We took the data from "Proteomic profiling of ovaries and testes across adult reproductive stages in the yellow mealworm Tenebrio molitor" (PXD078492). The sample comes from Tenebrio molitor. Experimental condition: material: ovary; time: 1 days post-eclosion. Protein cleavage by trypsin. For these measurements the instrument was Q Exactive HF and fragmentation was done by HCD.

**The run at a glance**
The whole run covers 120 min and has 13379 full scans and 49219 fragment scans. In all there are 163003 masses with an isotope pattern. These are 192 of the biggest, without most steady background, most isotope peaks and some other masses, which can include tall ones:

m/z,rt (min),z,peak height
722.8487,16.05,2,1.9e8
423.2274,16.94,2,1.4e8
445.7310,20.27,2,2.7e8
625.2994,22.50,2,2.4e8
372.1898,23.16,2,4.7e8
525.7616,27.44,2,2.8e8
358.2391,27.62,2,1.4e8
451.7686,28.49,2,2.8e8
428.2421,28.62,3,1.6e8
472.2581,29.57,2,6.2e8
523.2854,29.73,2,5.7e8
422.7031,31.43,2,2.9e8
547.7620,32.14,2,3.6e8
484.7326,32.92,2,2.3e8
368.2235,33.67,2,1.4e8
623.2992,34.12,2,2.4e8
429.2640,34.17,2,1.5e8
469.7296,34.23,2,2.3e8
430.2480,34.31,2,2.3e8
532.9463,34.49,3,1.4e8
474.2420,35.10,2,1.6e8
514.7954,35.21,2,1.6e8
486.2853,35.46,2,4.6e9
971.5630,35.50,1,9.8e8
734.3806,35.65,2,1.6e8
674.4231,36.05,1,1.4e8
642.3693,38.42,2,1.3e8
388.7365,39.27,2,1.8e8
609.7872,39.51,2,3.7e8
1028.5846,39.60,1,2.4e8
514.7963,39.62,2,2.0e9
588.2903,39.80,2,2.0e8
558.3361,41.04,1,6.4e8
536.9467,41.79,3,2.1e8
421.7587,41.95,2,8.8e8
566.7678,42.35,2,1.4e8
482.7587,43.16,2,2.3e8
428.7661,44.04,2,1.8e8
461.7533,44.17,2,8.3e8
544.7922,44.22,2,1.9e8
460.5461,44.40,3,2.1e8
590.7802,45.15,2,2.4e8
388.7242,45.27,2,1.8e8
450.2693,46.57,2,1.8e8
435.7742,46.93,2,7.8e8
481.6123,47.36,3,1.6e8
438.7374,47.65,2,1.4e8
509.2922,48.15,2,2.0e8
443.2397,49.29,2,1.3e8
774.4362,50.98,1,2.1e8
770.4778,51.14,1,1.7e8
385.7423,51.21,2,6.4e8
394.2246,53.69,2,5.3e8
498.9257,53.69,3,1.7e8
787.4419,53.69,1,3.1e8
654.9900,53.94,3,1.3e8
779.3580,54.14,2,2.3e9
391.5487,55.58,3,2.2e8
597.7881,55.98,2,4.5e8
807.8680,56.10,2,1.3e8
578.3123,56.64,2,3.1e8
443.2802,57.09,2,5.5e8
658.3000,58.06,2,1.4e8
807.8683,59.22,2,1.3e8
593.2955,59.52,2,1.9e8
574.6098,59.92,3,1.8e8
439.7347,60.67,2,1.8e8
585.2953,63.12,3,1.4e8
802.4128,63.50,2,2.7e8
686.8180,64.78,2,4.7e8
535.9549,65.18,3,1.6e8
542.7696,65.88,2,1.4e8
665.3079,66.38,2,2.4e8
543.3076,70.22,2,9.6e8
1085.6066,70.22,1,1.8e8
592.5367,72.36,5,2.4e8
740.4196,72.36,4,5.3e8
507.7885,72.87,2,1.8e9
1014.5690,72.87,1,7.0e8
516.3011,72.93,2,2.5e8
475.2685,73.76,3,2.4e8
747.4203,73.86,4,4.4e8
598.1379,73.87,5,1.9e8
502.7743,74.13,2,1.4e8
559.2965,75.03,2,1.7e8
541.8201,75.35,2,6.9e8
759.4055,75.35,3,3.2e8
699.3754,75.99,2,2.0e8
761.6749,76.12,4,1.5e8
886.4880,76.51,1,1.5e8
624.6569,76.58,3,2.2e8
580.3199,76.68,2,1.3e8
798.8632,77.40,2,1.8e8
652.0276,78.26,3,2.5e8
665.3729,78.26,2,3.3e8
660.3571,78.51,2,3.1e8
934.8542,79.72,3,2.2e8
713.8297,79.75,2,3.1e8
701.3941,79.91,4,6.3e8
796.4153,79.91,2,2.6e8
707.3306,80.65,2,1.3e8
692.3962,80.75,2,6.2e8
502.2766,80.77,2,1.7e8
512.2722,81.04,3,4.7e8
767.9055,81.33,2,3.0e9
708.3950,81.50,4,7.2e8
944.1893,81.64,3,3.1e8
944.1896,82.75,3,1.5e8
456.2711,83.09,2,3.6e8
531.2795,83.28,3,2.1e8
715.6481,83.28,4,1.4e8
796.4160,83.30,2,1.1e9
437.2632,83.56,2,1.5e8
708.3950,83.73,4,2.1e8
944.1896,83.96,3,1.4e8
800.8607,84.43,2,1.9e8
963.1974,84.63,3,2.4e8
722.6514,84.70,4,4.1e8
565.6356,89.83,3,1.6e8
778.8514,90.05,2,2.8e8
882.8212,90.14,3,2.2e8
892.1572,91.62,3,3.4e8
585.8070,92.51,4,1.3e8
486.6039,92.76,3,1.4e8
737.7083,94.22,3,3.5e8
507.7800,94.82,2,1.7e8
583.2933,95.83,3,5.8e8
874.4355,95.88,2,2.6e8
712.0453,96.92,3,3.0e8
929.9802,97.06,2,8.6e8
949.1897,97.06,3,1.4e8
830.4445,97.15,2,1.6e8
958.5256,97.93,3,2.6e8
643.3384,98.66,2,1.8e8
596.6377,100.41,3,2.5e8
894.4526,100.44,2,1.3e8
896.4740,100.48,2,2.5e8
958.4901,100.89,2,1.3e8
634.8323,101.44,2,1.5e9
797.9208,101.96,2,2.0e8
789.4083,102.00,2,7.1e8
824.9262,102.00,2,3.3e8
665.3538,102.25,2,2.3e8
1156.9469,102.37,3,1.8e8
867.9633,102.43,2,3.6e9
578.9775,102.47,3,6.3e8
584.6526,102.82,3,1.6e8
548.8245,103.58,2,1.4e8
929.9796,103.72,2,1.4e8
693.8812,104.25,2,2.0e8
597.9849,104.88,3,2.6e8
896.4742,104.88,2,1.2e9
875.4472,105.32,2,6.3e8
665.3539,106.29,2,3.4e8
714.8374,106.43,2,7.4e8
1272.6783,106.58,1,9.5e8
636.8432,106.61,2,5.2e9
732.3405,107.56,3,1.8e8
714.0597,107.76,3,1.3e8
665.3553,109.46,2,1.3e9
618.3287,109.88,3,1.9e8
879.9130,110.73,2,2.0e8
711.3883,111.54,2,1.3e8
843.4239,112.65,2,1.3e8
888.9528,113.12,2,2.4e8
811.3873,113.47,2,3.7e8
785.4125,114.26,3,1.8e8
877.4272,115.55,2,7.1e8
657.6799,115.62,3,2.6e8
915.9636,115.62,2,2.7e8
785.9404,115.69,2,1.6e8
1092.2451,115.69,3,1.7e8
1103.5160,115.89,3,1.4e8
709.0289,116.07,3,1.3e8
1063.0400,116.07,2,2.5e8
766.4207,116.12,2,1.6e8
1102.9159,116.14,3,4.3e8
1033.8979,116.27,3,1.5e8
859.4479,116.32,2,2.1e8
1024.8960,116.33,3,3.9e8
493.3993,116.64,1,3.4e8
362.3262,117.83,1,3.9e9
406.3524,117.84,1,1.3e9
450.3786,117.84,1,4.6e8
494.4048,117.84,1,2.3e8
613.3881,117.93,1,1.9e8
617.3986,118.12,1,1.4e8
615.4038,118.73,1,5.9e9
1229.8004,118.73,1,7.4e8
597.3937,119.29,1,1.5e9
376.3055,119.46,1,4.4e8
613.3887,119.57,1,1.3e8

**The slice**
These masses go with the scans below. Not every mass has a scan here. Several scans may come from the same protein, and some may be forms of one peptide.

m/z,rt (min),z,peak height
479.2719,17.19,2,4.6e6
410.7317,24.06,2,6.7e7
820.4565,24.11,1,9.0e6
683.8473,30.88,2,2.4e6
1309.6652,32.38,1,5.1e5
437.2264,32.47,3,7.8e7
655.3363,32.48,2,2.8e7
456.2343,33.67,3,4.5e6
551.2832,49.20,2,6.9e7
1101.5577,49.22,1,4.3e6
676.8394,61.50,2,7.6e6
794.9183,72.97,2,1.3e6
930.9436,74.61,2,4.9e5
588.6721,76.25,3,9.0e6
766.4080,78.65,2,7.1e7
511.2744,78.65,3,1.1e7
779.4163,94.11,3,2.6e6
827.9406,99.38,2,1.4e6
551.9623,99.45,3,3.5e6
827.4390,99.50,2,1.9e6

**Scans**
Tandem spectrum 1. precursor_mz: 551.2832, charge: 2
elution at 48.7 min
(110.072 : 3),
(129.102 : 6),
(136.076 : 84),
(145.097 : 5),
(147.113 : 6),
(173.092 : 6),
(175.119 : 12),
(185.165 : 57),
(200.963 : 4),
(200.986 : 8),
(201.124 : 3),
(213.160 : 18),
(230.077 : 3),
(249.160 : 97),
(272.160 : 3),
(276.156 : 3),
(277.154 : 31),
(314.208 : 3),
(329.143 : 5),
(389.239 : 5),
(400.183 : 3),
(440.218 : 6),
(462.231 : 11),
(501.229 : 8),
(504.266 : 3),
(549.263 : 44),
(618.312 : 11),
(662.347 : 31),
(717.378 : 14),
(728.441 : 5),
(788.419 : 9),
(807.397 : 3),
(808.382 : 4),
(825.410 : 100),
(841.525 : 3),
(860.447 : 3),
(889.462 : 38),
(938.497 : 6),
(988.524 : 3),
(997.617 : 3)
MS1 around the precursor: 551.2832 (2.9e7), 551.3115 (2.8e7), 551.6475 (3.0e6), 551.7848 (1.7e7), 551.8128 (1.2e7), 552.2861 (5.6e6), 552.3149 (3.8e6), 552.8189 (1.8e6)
Match: YIYLSGTER (0.99)
Peak identities: 825.41 (y7+); 249.16 (a2+); 136.08 (Imm-Y); 549.26 (y5+); 662.35 (y6+); 277.15 (b2+); 175.12 (y1+); 462.23 (y4+); 938.50 (y8+); 440.22 (b3+); 808.38 (y7-NH3+); 807.40 (y7-H2O+); 201.12 (internal LS)
Likely interfering peptide: LVTAVNDIEK/2 at m/z 551.31, with 147.11 (y1+); 213.16 (b2+); 276.16 (y2+); 314.21 (b3+); 389.24 (y3+); 504.27 (y4+); 618.31 (y5+); 717.38 (y6+); 788.42 (y7+); 889.46 (y8+); 988.52 (y9+)

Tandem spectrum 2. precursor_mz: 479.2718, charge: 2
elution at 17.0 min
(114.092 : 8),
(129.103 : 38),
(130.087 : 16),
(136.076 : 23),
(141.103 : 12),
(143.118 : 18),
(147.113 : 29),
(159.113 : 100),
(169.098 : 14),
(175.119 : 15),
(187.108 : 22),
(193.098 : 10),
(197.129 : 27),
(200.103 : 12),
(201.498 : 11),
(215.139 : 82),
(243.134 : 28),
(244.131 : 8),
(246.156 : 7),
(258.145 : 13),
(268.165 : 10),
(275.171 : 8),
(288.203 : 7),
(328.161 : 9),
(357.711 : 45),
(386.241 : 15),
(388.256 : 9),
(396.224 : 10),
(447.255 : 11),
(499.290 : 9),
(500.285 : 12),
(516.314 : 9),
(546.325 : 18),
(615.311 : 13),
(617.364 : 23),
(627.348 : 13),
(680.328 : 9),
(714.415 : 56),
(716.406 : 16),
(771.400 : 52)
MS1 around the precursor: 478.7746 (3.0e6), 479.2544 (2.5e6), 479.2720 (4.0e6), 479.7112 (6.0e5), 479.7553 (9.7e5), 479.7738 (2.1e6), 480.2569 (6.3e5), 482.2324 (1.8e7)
Match: ELAQQIQK (0.90)
Peak identities: 215.14 (a2+); 129.10 (y1-H2O+); 147.11 (y1+); 243.13 (b2+); 130.09 (y1-NH3+); 258.15 (y2-NH3+); 627.35 (y5-NH3+); 499.29 (y4-NH3+); 328.16 (internal AQQ); 516.31 (y4+); 388.26 (y3+); 275.17 (y2+)

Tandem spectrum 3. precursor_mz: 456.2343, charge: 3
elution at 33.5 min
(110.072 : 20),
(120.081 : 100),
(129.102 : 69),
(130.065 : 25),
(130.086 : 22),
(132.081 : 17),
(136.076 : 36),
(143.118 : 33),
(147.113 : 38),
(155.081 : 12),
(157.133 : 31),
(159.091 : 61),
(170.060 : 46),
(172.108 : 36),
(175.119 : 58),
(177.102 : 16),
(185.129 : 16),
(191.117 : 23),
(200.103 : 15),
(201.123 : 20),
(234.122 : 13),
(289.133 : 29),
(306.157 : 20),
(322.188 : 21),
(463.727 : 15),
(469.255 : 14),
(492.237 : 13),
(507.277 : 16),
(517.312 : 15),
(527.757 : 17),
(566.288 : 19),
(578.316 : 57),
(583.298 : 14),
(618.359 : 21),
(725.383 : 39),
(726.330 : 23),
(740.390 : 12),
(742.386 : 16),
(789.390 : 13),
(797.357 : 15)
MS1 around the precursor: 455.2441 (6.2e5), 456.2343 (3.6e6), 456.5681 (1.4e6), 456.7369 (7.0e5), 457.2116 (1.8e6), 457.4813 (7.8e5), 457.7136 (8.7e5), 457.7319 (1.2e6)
Match: (+57.02)-AAIAGHDGNVWAK (0.70) or something unlisted (0.30)
Peak identities: 129.10 (y1-H2O+); 159.09 (Imm-W); 147.11 (y1+); 172.11 (a2+); 130.09 (y1-NH3+); 110.07 (Imm-H); 201.12 (y2-NH3+); 527.76 (y10++); 463.73 (y8++); 200.10 (b2+); 492.24 (y9++); 789.39 (y7+)

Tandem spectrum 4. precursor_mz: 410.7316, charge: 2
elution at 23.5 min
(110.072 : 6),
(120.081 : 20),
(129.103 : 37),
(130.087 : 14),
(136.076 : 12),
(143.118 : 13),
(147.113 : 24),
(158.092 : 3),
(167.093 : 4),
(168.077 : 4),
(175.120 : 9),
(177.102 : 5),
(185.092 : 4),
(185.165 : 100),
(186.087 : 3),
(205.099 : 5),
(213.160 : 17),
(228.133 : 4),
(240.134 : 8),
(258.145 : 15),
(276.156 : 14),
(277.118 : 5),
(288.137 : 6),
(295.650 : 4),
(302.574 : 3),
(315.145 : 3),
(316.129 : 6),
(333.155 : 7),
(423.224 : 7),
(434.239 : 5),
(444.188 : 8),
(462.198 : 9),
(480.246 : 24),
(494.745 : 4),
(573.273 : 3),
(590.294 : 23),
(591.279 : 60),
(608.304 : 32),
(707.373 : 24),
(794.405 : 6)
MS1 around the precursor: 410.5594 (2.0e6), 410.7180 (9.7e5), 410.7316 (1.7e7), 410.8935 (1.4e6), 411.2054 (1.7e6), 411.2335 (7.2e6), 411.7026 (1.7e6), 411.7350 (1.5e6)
Match: LVQGFEK (0.99)
Peak identities: 185.17 (a2+); 591.28 (y5-NH3+); 129.10 (y1-H2O+); 608.30 (y5+); 480.25 (y4+); 147.11 (y1+); 707.37 (y6+); 590.29 (y5-H2O+); 120.08 (Imm-F); 213.16 (b2+); 258.15 (y2-H2O+); 130.09 (y1-NH3+); 276.16 (y2+); 462.20 (internal QGFE); 333.16 (internal QGF); 423.22 (y3+); 277.12 (internal FE); 205.10 (internal GF); 177.10 (internal GF-CO); 228.13 (internal VQ); 295.65 (y5-H2O++); 186.09 (internal QG); 158.09 (internal QG-CO)

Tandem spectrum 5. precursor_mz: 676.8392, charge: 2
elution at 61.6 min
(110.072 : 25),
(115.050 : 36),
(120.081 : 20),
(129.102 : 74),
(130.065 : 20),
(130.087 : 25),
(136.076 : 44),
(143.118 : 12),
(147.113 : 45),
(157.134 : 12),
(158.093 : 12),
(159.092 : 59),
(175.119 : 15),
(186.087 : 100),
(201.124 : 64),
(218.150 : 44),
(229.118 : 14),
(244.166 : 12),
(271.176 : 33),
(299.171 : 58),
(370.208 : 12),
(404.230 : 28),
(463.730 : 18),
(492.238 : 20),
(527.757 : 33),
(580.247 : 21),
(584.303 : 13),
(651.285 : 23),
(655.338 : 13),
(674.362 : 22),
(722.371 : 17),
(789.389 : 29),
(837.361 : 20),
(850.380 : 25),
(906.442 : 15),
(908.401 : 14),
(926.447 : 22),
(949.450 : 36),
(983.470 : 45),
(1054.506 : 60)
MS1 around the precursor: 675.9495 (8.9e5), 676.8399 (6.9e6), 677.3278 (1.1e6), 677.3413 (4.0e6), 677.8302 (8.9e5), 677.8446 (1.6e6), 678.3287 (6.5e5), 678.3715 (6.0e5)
Match: (+43.01)-AAIAGHDGNVWAK (0.90)
Peak identities: 186.09 (b2+); 129.10 (y1-H2O+); 201.12 (y2-NH3+); 1054.51 (y10+); 159.09 (Imm-W); 299.17 (b3+); 147.11 (y1+); 983.47 (y9+); 218.15 (y2+); 949.45 (b10+); 115.05 (b1+); 527.76 (y10++); 271.18 (a3+); 789.39 (y7+); 404.23 (y3+); 130.09 (y1-NH3+); 850.38 (b9+); 110.07 (Imm-H); 926.45 (y8+); 674.36 (y6+); 492.24 (y9++); 463.73 (y8++); 584.30 (y11++); 370.21 (b4+); 158.09 (a2+)

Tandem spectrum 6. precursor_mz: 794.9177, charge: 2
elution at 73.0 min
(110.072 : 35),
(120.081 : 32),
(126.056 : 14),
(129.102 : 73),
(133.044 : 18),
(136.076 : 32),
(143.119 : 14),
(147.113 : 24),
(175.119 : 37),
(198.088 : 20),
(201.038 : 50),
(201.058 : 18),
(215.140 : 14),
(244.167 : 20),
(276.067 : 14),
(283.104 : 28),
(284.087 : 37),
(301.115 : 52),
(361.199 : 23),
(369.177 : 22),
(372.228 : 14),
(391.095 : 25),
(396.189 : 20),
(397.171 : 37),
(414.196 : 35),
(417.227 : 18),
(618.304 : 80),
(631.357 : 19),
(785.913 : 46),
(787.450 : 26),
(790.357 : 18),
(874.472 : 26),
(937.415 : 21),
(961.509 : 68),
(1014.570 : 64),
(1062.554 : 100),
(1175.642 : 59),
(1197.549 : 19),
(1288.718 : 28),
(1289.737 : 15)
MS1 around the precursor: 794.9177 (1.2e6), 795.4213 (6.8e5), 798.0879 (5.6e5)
Match: QD(+57.02)ILTSSGVTLAGNR (0.65) or something unlisted (0.35)
Peak identities: 1062.55 (y11+); 961.51 (y10+); 1175.64 (y12+); 301.12 (b2+); 785.91 (precursor-H2O++); 175.12 (y1+); 284.09 (b2-NH3+); 397.17 (b3-NH3+); 414.20 (b3+); 283.10 (b2-H2O+); 1288.72 (y13+); 787.45 (y8+); 874.47 (y9+); 396.19 (b3-H2O+); 631.36 (y6+); 417.23 (y4+); 215.14 (internal LT)

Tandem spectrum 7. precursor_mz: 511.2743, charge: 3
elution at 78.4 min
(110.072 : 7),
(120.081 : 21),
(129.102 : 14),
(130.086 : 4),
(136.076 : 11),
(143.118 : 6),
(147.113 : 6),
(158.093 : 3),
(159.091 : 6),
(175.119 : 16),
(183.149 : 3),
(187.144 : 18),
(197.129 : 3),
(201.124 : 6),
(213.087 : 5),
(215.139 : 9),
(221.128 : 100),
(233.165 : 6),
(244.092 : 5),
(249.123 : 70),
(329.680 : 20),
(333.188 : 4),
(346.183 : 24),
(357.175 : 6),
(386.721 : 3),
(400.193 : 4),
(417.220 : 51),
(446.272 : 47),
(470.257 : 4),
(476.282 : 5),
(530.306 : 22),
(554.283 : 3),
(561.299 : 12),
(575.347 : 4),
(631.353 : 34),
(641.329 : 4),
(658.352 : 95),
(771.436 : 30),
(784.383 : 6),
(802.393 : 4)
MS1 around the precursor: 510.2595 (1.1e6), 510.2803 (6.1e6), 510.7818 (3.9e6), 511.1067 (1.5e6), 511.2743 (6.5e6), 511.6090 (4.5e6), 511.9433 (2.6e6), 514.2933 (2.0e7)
Match: QDILTSSGVTLAGNR (0.99)
Peak identities: 417.22 (y4+); 631.35 (y6+); 346.18 (y3+); 530.31 (y5+); 175.12 (y1+); 357.18 (b3+); 784.38 (b8-H2O+); 244.09 (b2+); 400.19 (y4-NH3+); 802.39 (b8+); 470.26 (b4+); 554.28 (b5-NH3+); 158.09 (y1-NH3+)

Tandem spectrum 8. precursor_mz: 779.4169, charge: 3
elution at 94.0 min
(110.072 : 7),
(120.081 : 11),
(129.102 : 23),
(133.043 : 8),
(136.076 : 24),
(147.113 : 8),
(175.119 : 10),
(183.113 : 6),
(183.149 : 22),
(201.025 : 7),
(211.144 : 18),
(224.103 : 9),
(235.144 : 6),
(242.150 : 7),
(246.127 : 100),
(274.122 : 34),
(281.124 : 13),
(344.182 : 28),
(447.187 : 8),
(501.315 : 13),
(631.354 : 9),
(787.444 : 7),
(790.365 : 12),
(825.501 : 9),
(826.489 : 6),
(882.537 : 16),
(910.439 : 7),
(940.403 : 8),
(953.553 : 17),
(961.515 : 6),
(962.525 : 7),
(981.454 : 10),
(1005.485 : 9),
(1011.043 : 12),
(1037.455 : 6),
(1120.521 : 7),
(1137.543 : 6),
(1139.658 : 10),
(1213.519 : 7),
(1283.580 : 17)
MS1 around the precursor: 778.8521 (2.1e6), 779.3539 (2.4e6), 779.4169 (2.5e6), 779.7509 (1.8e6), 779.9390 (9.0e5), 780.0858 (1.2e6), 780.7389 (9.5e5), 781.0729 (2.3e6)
Match: LVQGFEKQ(+0.98)DILTSSGVTLAGNR picked at isotope +2 (0.30) or LVQ(+0.98)GFEKQDILTSSGVTLAGNR picked at isotope +2 (0.25) or something unlisted (0.45)
Peak identities (first sequence): 120.08 (Imm-F); 175.12 (y1+); 631.35 (y6+); 787.44 (y8+); 962.53 (y10+ isotope); 961.52 (y10+)

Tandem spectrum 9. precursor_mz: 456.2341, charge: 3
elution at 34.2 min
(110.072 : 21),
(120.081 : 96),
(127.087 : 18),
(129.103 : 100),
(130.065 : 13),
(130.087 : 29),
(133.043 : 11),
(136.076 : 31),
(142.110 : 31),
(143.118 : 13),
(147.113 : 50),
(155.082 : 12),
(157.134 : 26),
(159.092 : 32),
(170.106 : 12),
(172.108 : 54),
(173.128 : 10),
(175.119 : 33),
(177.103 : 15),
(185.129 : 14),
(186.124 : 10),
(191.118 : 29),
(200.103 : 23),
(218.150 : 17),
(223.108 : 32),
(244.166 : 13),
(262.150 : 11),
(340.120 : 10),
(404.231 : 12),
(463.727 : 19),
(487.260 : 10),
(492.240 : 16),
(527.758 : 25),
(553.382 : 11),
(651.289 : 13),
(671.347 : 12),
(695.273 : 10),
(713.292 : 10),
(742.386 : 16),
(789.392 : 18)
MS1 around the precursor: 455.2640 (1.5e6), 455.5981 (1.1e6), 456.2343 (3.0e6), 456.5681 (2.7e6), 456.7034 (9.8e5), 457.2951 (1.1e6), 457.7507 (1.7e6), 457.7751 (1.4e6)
Relative to scan 5, this peptide measures about 14.02 Da heavier. The peaks in common include scan 5's y1+, y2+, y3+, y7+, y8++, y9++ and y10++. Shifted by that mass: that scan's b2+ to 200.10.
Match: (+57.02)-AAIAGHDGNVWAK (0.70) or something unlisted (0.30)
Peak identities: 129.10 (y1-H2O+); 172.11 (a2+); 147.11 (y1+); 159.09 (Imm-W); 130.09 (y1-NH3+); 527.76 (y10++); 200.10 (b2+); 110.07 (Imm-H); 463.73 (y8++); 789.39 (y7+); 218.15 (y2+); 492.24 (y9++); 404.23 (y3+)

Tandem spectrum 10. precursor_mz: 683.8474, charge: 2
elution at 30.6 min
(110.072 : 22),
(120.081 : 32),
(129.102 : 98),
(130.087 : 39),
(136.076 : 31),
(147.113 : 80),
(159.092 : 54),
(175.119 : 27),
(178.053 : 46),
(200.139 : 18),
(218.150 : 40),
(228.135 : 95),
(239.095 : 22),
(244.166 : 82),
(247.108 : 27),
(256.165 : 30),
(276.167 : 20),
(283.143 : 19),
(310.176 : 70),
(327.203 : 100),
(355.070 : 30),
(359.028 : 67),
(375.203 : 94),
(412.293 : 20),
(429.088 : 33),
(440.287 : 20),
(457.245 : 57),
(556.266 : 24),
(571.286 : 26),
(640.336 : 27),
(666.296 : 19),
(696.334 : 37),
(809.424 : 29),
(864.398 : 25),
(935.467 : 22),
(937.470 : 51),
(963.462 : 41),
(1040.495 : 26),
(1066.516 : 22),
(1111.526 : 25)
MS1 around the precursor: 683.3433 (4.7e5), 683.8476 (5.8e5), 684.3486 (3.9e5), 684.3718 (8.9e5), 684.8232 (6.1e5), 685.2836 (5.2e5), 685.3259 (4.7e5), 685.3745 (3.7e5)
Relative to scan 5, this peptide measures about 14.02 Da heavier. Shared peaks include scan 5's y1+ and y2+. Moved by the same mass: that scan's b9+ to 864.40, b10+ to 963.46.
Match: AAIAGH(+57.02)DGNVWAK (0.50) or AAIAGHD(+57.02)GNVWAK (0.20) or something unlisted (0.30)
These differ only in where the modification sits.
Peak identities (first sequence): 327.20 (b4+); 129.10 (y1-H2O+); 147.11 (y1+); 159.09 (Imm-W); 963.46 (b10+); 218.15 (y2+); 130.09 (y1-NH3+); 256.17 (b3+); 1040.50 (y9+); 864.40 (b9+); 1111.53 (y10+); 556.27 (y10++); 110.07 (Imm-H); 935.47 (a10+); 200.14 (y2-H2O+)

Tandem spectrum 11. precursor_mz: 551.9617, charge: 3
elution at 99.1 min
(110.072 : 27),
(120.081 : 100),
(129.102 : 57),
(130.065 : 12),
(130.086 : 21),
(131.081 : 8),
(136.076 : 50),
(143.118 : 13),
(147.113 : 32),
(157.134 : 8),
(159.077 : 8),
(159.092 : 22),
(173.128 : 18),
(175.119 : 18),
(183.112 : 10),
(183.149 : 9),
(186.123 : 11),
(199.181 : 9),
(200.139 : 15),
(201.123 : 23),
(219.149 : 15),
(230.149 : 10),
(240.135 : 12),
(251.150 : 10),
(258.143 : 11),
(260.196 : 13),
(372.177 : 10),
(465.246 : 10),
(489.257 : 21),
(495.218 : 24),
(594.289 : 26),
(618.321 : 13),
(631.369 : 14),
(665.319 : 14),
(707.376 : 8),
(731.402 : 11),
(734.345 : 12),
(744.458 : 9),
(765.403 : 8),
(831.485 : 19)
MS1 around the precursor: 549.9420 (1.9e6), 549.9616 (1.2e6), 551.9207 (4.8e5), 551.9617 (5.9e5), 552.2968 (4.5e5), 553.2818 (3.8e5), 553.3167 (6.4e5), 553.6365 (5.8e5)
Match: HLDEVASASLEELIK (0.99)
Peak identities: 129.10 (y1-H2O+); 147.11 (y1+); 110.07 (Imm-H); 594.29 (b5+); 495.22 (b4+); 130.09 (y1-NH3+); 831.49 (y7+); 665.32 (b6+); 631.37 (y5+); 260.20 (y2+); 734.35 (b7-H2O+); 240.14 (internal VAS-H2O); 258.14 (internal VAS); 372.18 (internal LEE); 251.15 (b2+); 744.46 (y6+)

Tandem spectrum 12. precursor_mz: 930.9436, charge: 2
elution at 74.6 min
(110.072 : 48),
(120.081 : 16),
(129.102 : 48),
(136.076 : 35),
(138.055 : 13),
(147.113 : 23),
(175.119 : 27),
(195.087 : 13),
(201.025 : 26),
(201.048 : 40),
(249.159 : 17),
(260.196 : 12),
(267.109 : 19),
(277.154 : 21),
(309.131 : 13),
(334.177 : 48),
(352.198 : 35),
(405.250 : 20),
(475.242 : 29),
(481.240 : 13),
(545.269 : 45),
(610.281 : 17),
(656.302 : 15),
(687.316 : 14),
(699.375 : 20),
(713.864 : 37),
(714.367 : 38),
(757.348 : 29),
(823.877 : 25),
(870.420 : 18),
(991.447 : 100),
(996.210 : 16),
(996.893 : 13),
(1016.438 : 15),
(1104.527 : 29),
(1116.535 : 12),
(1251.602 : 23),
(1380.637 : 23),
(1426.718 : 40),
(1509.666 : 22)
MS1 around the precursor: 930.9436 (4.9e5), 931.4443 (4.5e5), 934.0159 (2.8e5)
Match: TLHEEFLPAYDSPEGR (0.99)
Peak identities: 991.45 (y9+); 110.07 (Imm-H); 545.27 (y5+); 352.20 (b3+); 136.08 (Imm-Y); 1104.53 (y10+); 475.24 (b8-H2O++); 757.35 (b6+); 175.12 (y1+); 823.88 (y14++); 1380.64 (y12+); 1251.60 (y11+); 1509.67 (y13+); 267.11 (internal HE); 870.42 (b7+); 610.28 (b5+); 120.08 (Imm-F); 481.24 (b4+)

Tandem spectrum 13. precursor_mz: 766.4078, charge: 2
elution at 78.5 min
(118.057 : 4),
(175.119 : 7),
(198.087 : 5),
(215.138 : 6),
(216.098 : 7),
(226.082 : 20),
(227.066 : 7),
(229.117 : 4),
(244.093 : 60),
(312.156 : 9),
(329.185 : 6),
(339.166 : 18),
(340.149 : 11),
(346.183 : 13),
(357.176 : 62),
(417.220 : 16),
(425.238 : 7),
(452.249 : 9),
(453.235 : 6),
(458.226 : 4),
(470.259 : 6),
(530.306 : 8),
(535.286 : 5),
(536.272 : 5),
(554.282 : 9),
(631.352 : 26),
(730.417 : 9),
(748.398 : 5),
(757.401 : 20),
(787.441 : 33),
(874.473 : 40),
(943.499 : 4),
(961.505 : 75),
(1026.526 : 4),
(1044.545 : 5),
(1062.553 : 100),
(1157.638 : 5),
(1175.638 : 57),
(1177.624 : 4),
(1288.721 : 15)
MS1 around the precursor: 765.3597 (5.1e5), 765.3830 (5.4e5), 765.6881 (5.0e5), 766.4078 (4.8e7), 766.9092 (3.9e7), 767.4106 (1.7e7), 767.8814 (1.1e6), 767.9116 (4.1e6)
The same neutral mass as scan 7, in a different charge state and at about the same time. Recurring here: scan 7's b2+, b3+, b4+, y1+, y3+, y4+, y5+ and y6+.
Match: QDILTSSGVTLAGNR (0.99)
Peak identities: 1062.55 (y11+); 961.51 (y10+); 357.18 (b3+); 244.09 (b2+); 1175.64 (y12+); 874.47 (y9+); 787.44 (y8+); 631.35 (y6+); 226.08 (b2-H2O+); 757.40 (precursor-H2O++); 339.17 (b3-H2O+); 417.22 (y4+); 1288.72 (y13+); 346.18 (y3+); 340.15 (b3-NH3+); 554.28 (b5-NH3+); 730.42 (y7+); 452.25 (b4-H2O+); 530.31 (y5+); 227.07 (b2-NH3+); 216.10 (a2+); 175.12 (y1+); 215.14 (internal LT); 329.19 (a3+); 470.26 (b4+); 453.24 (b4-NH3+); 1044.55 (y11-H2O+); 943.50 (y10-H2O+); 229.12 (internal DI)

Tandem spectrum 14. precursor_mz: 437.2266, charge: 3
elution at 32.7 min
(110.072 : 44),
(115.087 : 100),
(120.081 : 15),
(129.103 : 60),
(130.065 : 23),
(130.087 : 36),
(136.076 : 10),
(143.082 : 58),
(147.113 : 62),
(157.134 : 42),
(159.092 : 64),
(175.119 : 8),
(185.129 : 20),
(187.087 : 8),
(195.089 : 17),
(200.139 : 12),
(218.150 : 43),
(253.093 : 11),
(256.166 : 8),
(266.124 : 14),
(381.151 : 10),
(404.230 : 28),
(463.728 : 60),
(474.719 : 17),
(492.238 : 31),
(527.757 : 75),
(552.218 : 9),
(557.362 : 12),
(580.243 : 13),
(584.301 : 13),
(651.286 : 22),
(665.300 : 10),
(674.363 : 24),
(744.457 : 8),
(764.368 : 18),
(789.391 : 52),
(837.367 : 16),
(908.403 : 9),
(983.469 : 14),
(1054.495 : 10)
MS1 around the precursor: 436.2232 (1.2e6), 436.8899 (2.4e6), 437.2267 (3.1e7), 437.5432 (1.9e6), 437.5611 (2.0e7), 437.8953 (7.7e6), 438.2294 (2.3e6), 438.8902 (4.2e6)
Against scan 5, the neutral mass is about 43.01 Da lighter. Recurring here: that scan's y3+, y6+, y7+, y8++, y9+, y9++, y10++ and y11++. Shifted by that mass: that scan's b2+ to 143.08, b3+ to 256.17.
Match: AAIAGHDGNVWAK (0.99)
Peak identities: 115.09 (a2+); 527.76 (y10++); 159.09 (Imm-W); 147.11 (y1+); 129.10 (y1-H2O+); 463.73 (y8++); 143.08 (b2+); 789.39 (y7+); 110.07 (Imm-H); 218.15 (y2+); 157.13 (internal AI-CO); 130.09 (y1-NH3+); 492.24 (y9++); 404.23 (y3+); 674.36 (y6+); 185.13 (internal AI); 195.09 (internal GH); 983.47 (y9+); 266.12 (internal AGH); 584.30 (y11++); 200.14 (y2-H2O+); 253.09 (internal HD); 381.15 (internal AGHD); 256.17 (b3+)

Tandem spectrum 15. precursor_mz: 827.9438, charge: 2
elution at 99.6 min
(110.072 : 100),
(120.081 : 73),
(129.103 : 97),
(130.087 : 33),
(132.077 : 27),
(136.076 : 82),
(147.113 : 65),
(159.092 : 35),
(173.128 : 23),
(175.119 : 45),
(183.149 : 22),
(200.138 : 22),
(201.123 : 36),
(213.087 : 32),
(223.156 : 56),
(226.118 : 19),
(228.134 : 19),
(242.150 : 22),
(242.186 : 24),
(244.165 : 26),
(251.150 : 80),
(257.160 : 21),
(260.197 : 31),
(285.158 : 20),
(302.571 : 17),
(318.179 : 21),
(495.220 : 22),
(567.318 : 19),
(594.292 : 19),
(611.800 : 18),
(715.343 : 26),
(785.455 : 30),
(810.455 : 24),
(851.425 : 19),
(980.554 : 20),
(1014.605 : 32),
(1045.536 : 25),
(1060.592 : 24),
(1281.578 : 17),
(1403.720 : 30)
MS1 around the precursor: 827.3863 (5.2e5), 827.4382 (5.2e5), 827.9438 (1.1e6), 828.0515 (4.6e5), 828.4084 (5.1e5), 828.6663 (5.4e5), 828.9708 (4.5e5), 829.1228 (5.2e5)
Match: HLDEVASASLEELIK picked at isotope +1 (0.85) or something unlisted (0.15)
Peak identities: 110.07 (Imm-H); 129.10 (y1-H2O+); 251.15 (b2+); 147.11 (y1+); 223.16 (a2+); 130.09 (y1-NH3+); 260.20 (y2+); 1403.72 (y13+); 242.19 (y2-H2O+); 1060.59 (y10+); 495.22 (b4+); 594.29 (b5+); 1281.58 (b12+)

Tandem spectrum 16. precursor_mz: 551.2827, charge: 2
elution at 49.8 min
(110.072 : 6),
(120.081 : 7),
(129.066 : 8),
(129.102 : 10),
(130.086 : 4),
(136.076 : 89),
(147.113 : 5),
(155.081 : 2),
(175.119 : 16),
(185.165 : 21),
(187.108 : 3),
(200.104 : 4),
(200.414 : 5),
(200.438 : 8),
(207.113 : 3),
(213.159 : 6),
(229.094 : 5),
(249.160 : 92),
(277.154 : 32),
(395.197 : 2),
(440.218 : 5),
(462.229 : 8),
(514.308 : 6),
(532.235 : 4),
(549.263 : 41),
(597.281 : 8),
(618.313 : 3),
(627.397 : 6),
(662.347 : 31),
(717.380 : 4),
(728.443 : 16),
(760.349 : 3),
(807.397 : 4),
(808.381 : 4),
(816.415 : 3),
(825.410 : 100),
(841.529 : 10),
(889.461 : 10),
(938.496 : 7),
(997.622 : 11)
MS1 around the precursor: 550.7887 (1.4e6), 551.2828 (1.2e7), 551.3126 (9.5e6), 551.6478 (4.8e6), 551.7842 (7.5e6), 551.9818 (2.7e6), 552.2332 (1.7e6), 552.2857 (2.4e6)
The same precursor as scan 1. Recurring here: scan 1's b2+, b3+, y1+, y4+, y5+, y6+, y7+ and y8+.
Match: YIYLSGTER (0.99)
Peak identities: 825.41 (y7+); 249.16 (a2+); 136.08 (Imm-Y); 549.26 (y5+); 277.15 (b2+); 662.35 (y6+); 175.12 (y1+); 462.23 (y4+); 938.50 (y8+); 440.22 (b3+); 807.40 (y7-H2O+); 532.24 (y5-NH3+); 808.38 (y7-NH3+)

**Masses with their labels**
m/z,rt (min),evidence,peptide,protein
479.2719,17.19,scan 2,ELAQQIQK,Eukaryotic initiation factor 4A (A0A8J6H6T5)
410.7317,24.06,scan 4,LVQGFEK,Eukaryotic initiation factor 4A (A0A8J6H6T5)
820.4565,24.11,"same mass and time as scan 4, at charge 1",LVQGFEK,Eukaryotic initiation factor 4A (A0A8J6H6T5)
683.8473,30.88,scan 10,AAIAGH(+57.02)DGNVWAK (uncertain),"Eukaryotic initiation factor 4A (A0A8J6H6T5), if the peptide is right"
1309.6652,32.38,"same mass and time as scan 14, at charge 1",AAIAGHDGNVWAK,Eukaryotic initiation factor 4A (A0A8J6H6T5)
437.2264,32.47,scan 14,AAIAGHDGNVWAK,Eukaryotic initiation factor 4A (A0A8J6H6T5)
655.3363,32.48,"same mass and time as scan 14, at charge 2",AAIAGHDGNVWAK,Eukaryotic initiation factor 4A (A0A8J6H6T5)
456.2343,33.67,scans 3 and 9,(+57.02)-AAIAGHDGNVWAK (uncertain),"Eukaryotic initiation factor 4A (A0A8J6H6T5), if the peptide is right"
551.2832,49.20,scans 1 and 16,YIYLSGTER,Eukaryotic initiation factor 4A (A0A8J6H6T5)
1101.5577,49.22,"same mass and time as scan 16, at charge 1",YIYLSGTER,Eukaryotic initiation factor 4A (A0A8J6H6T5)
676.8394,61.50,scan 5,(+43.01)-AAIAGHDGNVWAK,Eukaryotic initiation factor 4A (A0A8J6H6T5)
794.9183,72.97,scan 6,QD(+57.02)ILTSSGVTLAGNR (uncertain),"Eukaryotic initiation factor 4A (A0A8J6H6T5), if the peptide is right"
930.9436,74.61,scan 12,TLHEEFLPAYDSPEGR,Peptidase C45 hydrolase domain-containing protein (A0A8J6L8P3)
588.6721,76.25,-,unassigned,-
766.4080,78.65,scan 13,QDILTSSGVTLAGNR,Eukaryotic initiation factor 4A (A0A8J6H6T5)
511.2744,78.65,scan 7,QDILTSSGVTLAGNR,Eukaryotic initiation factor 4A (A0A8J6H6T5)
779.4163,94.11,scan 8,LVQGFEKQ(+0.98)DILTSSGVTLAGNR picked at isotope +2 (only a guess),"Eukaryotic initiation factor 4A (A0A8J6H6T5), if the peptide is right"
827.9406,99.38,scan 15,HLDEVASASLEELIK picked at isotope +1,Proteasome subunit alpha type (A0A8J6LML5)
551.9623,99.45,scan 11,HLDEVASASLEELIK,Proteasome subunit alpha type (A0A8J6LML5)
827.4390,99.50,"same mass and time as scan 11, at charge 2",HLDEVASASLEELIK,Proteasome subunit alpha type (A0A8J6LML5)

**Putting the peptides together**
- Scans 1, 2, 4, 5, 7, 13, 14 and 16: 5 peptides of Eukaryotic initiation factor 4A (GEV33_013631, A0A8J6H6T5). These scans cover residues 658-665, 1029-1041 and 1213-1243 of its 1364 residues. Scans 3, 6, 8, 9 and 10 may belong here too.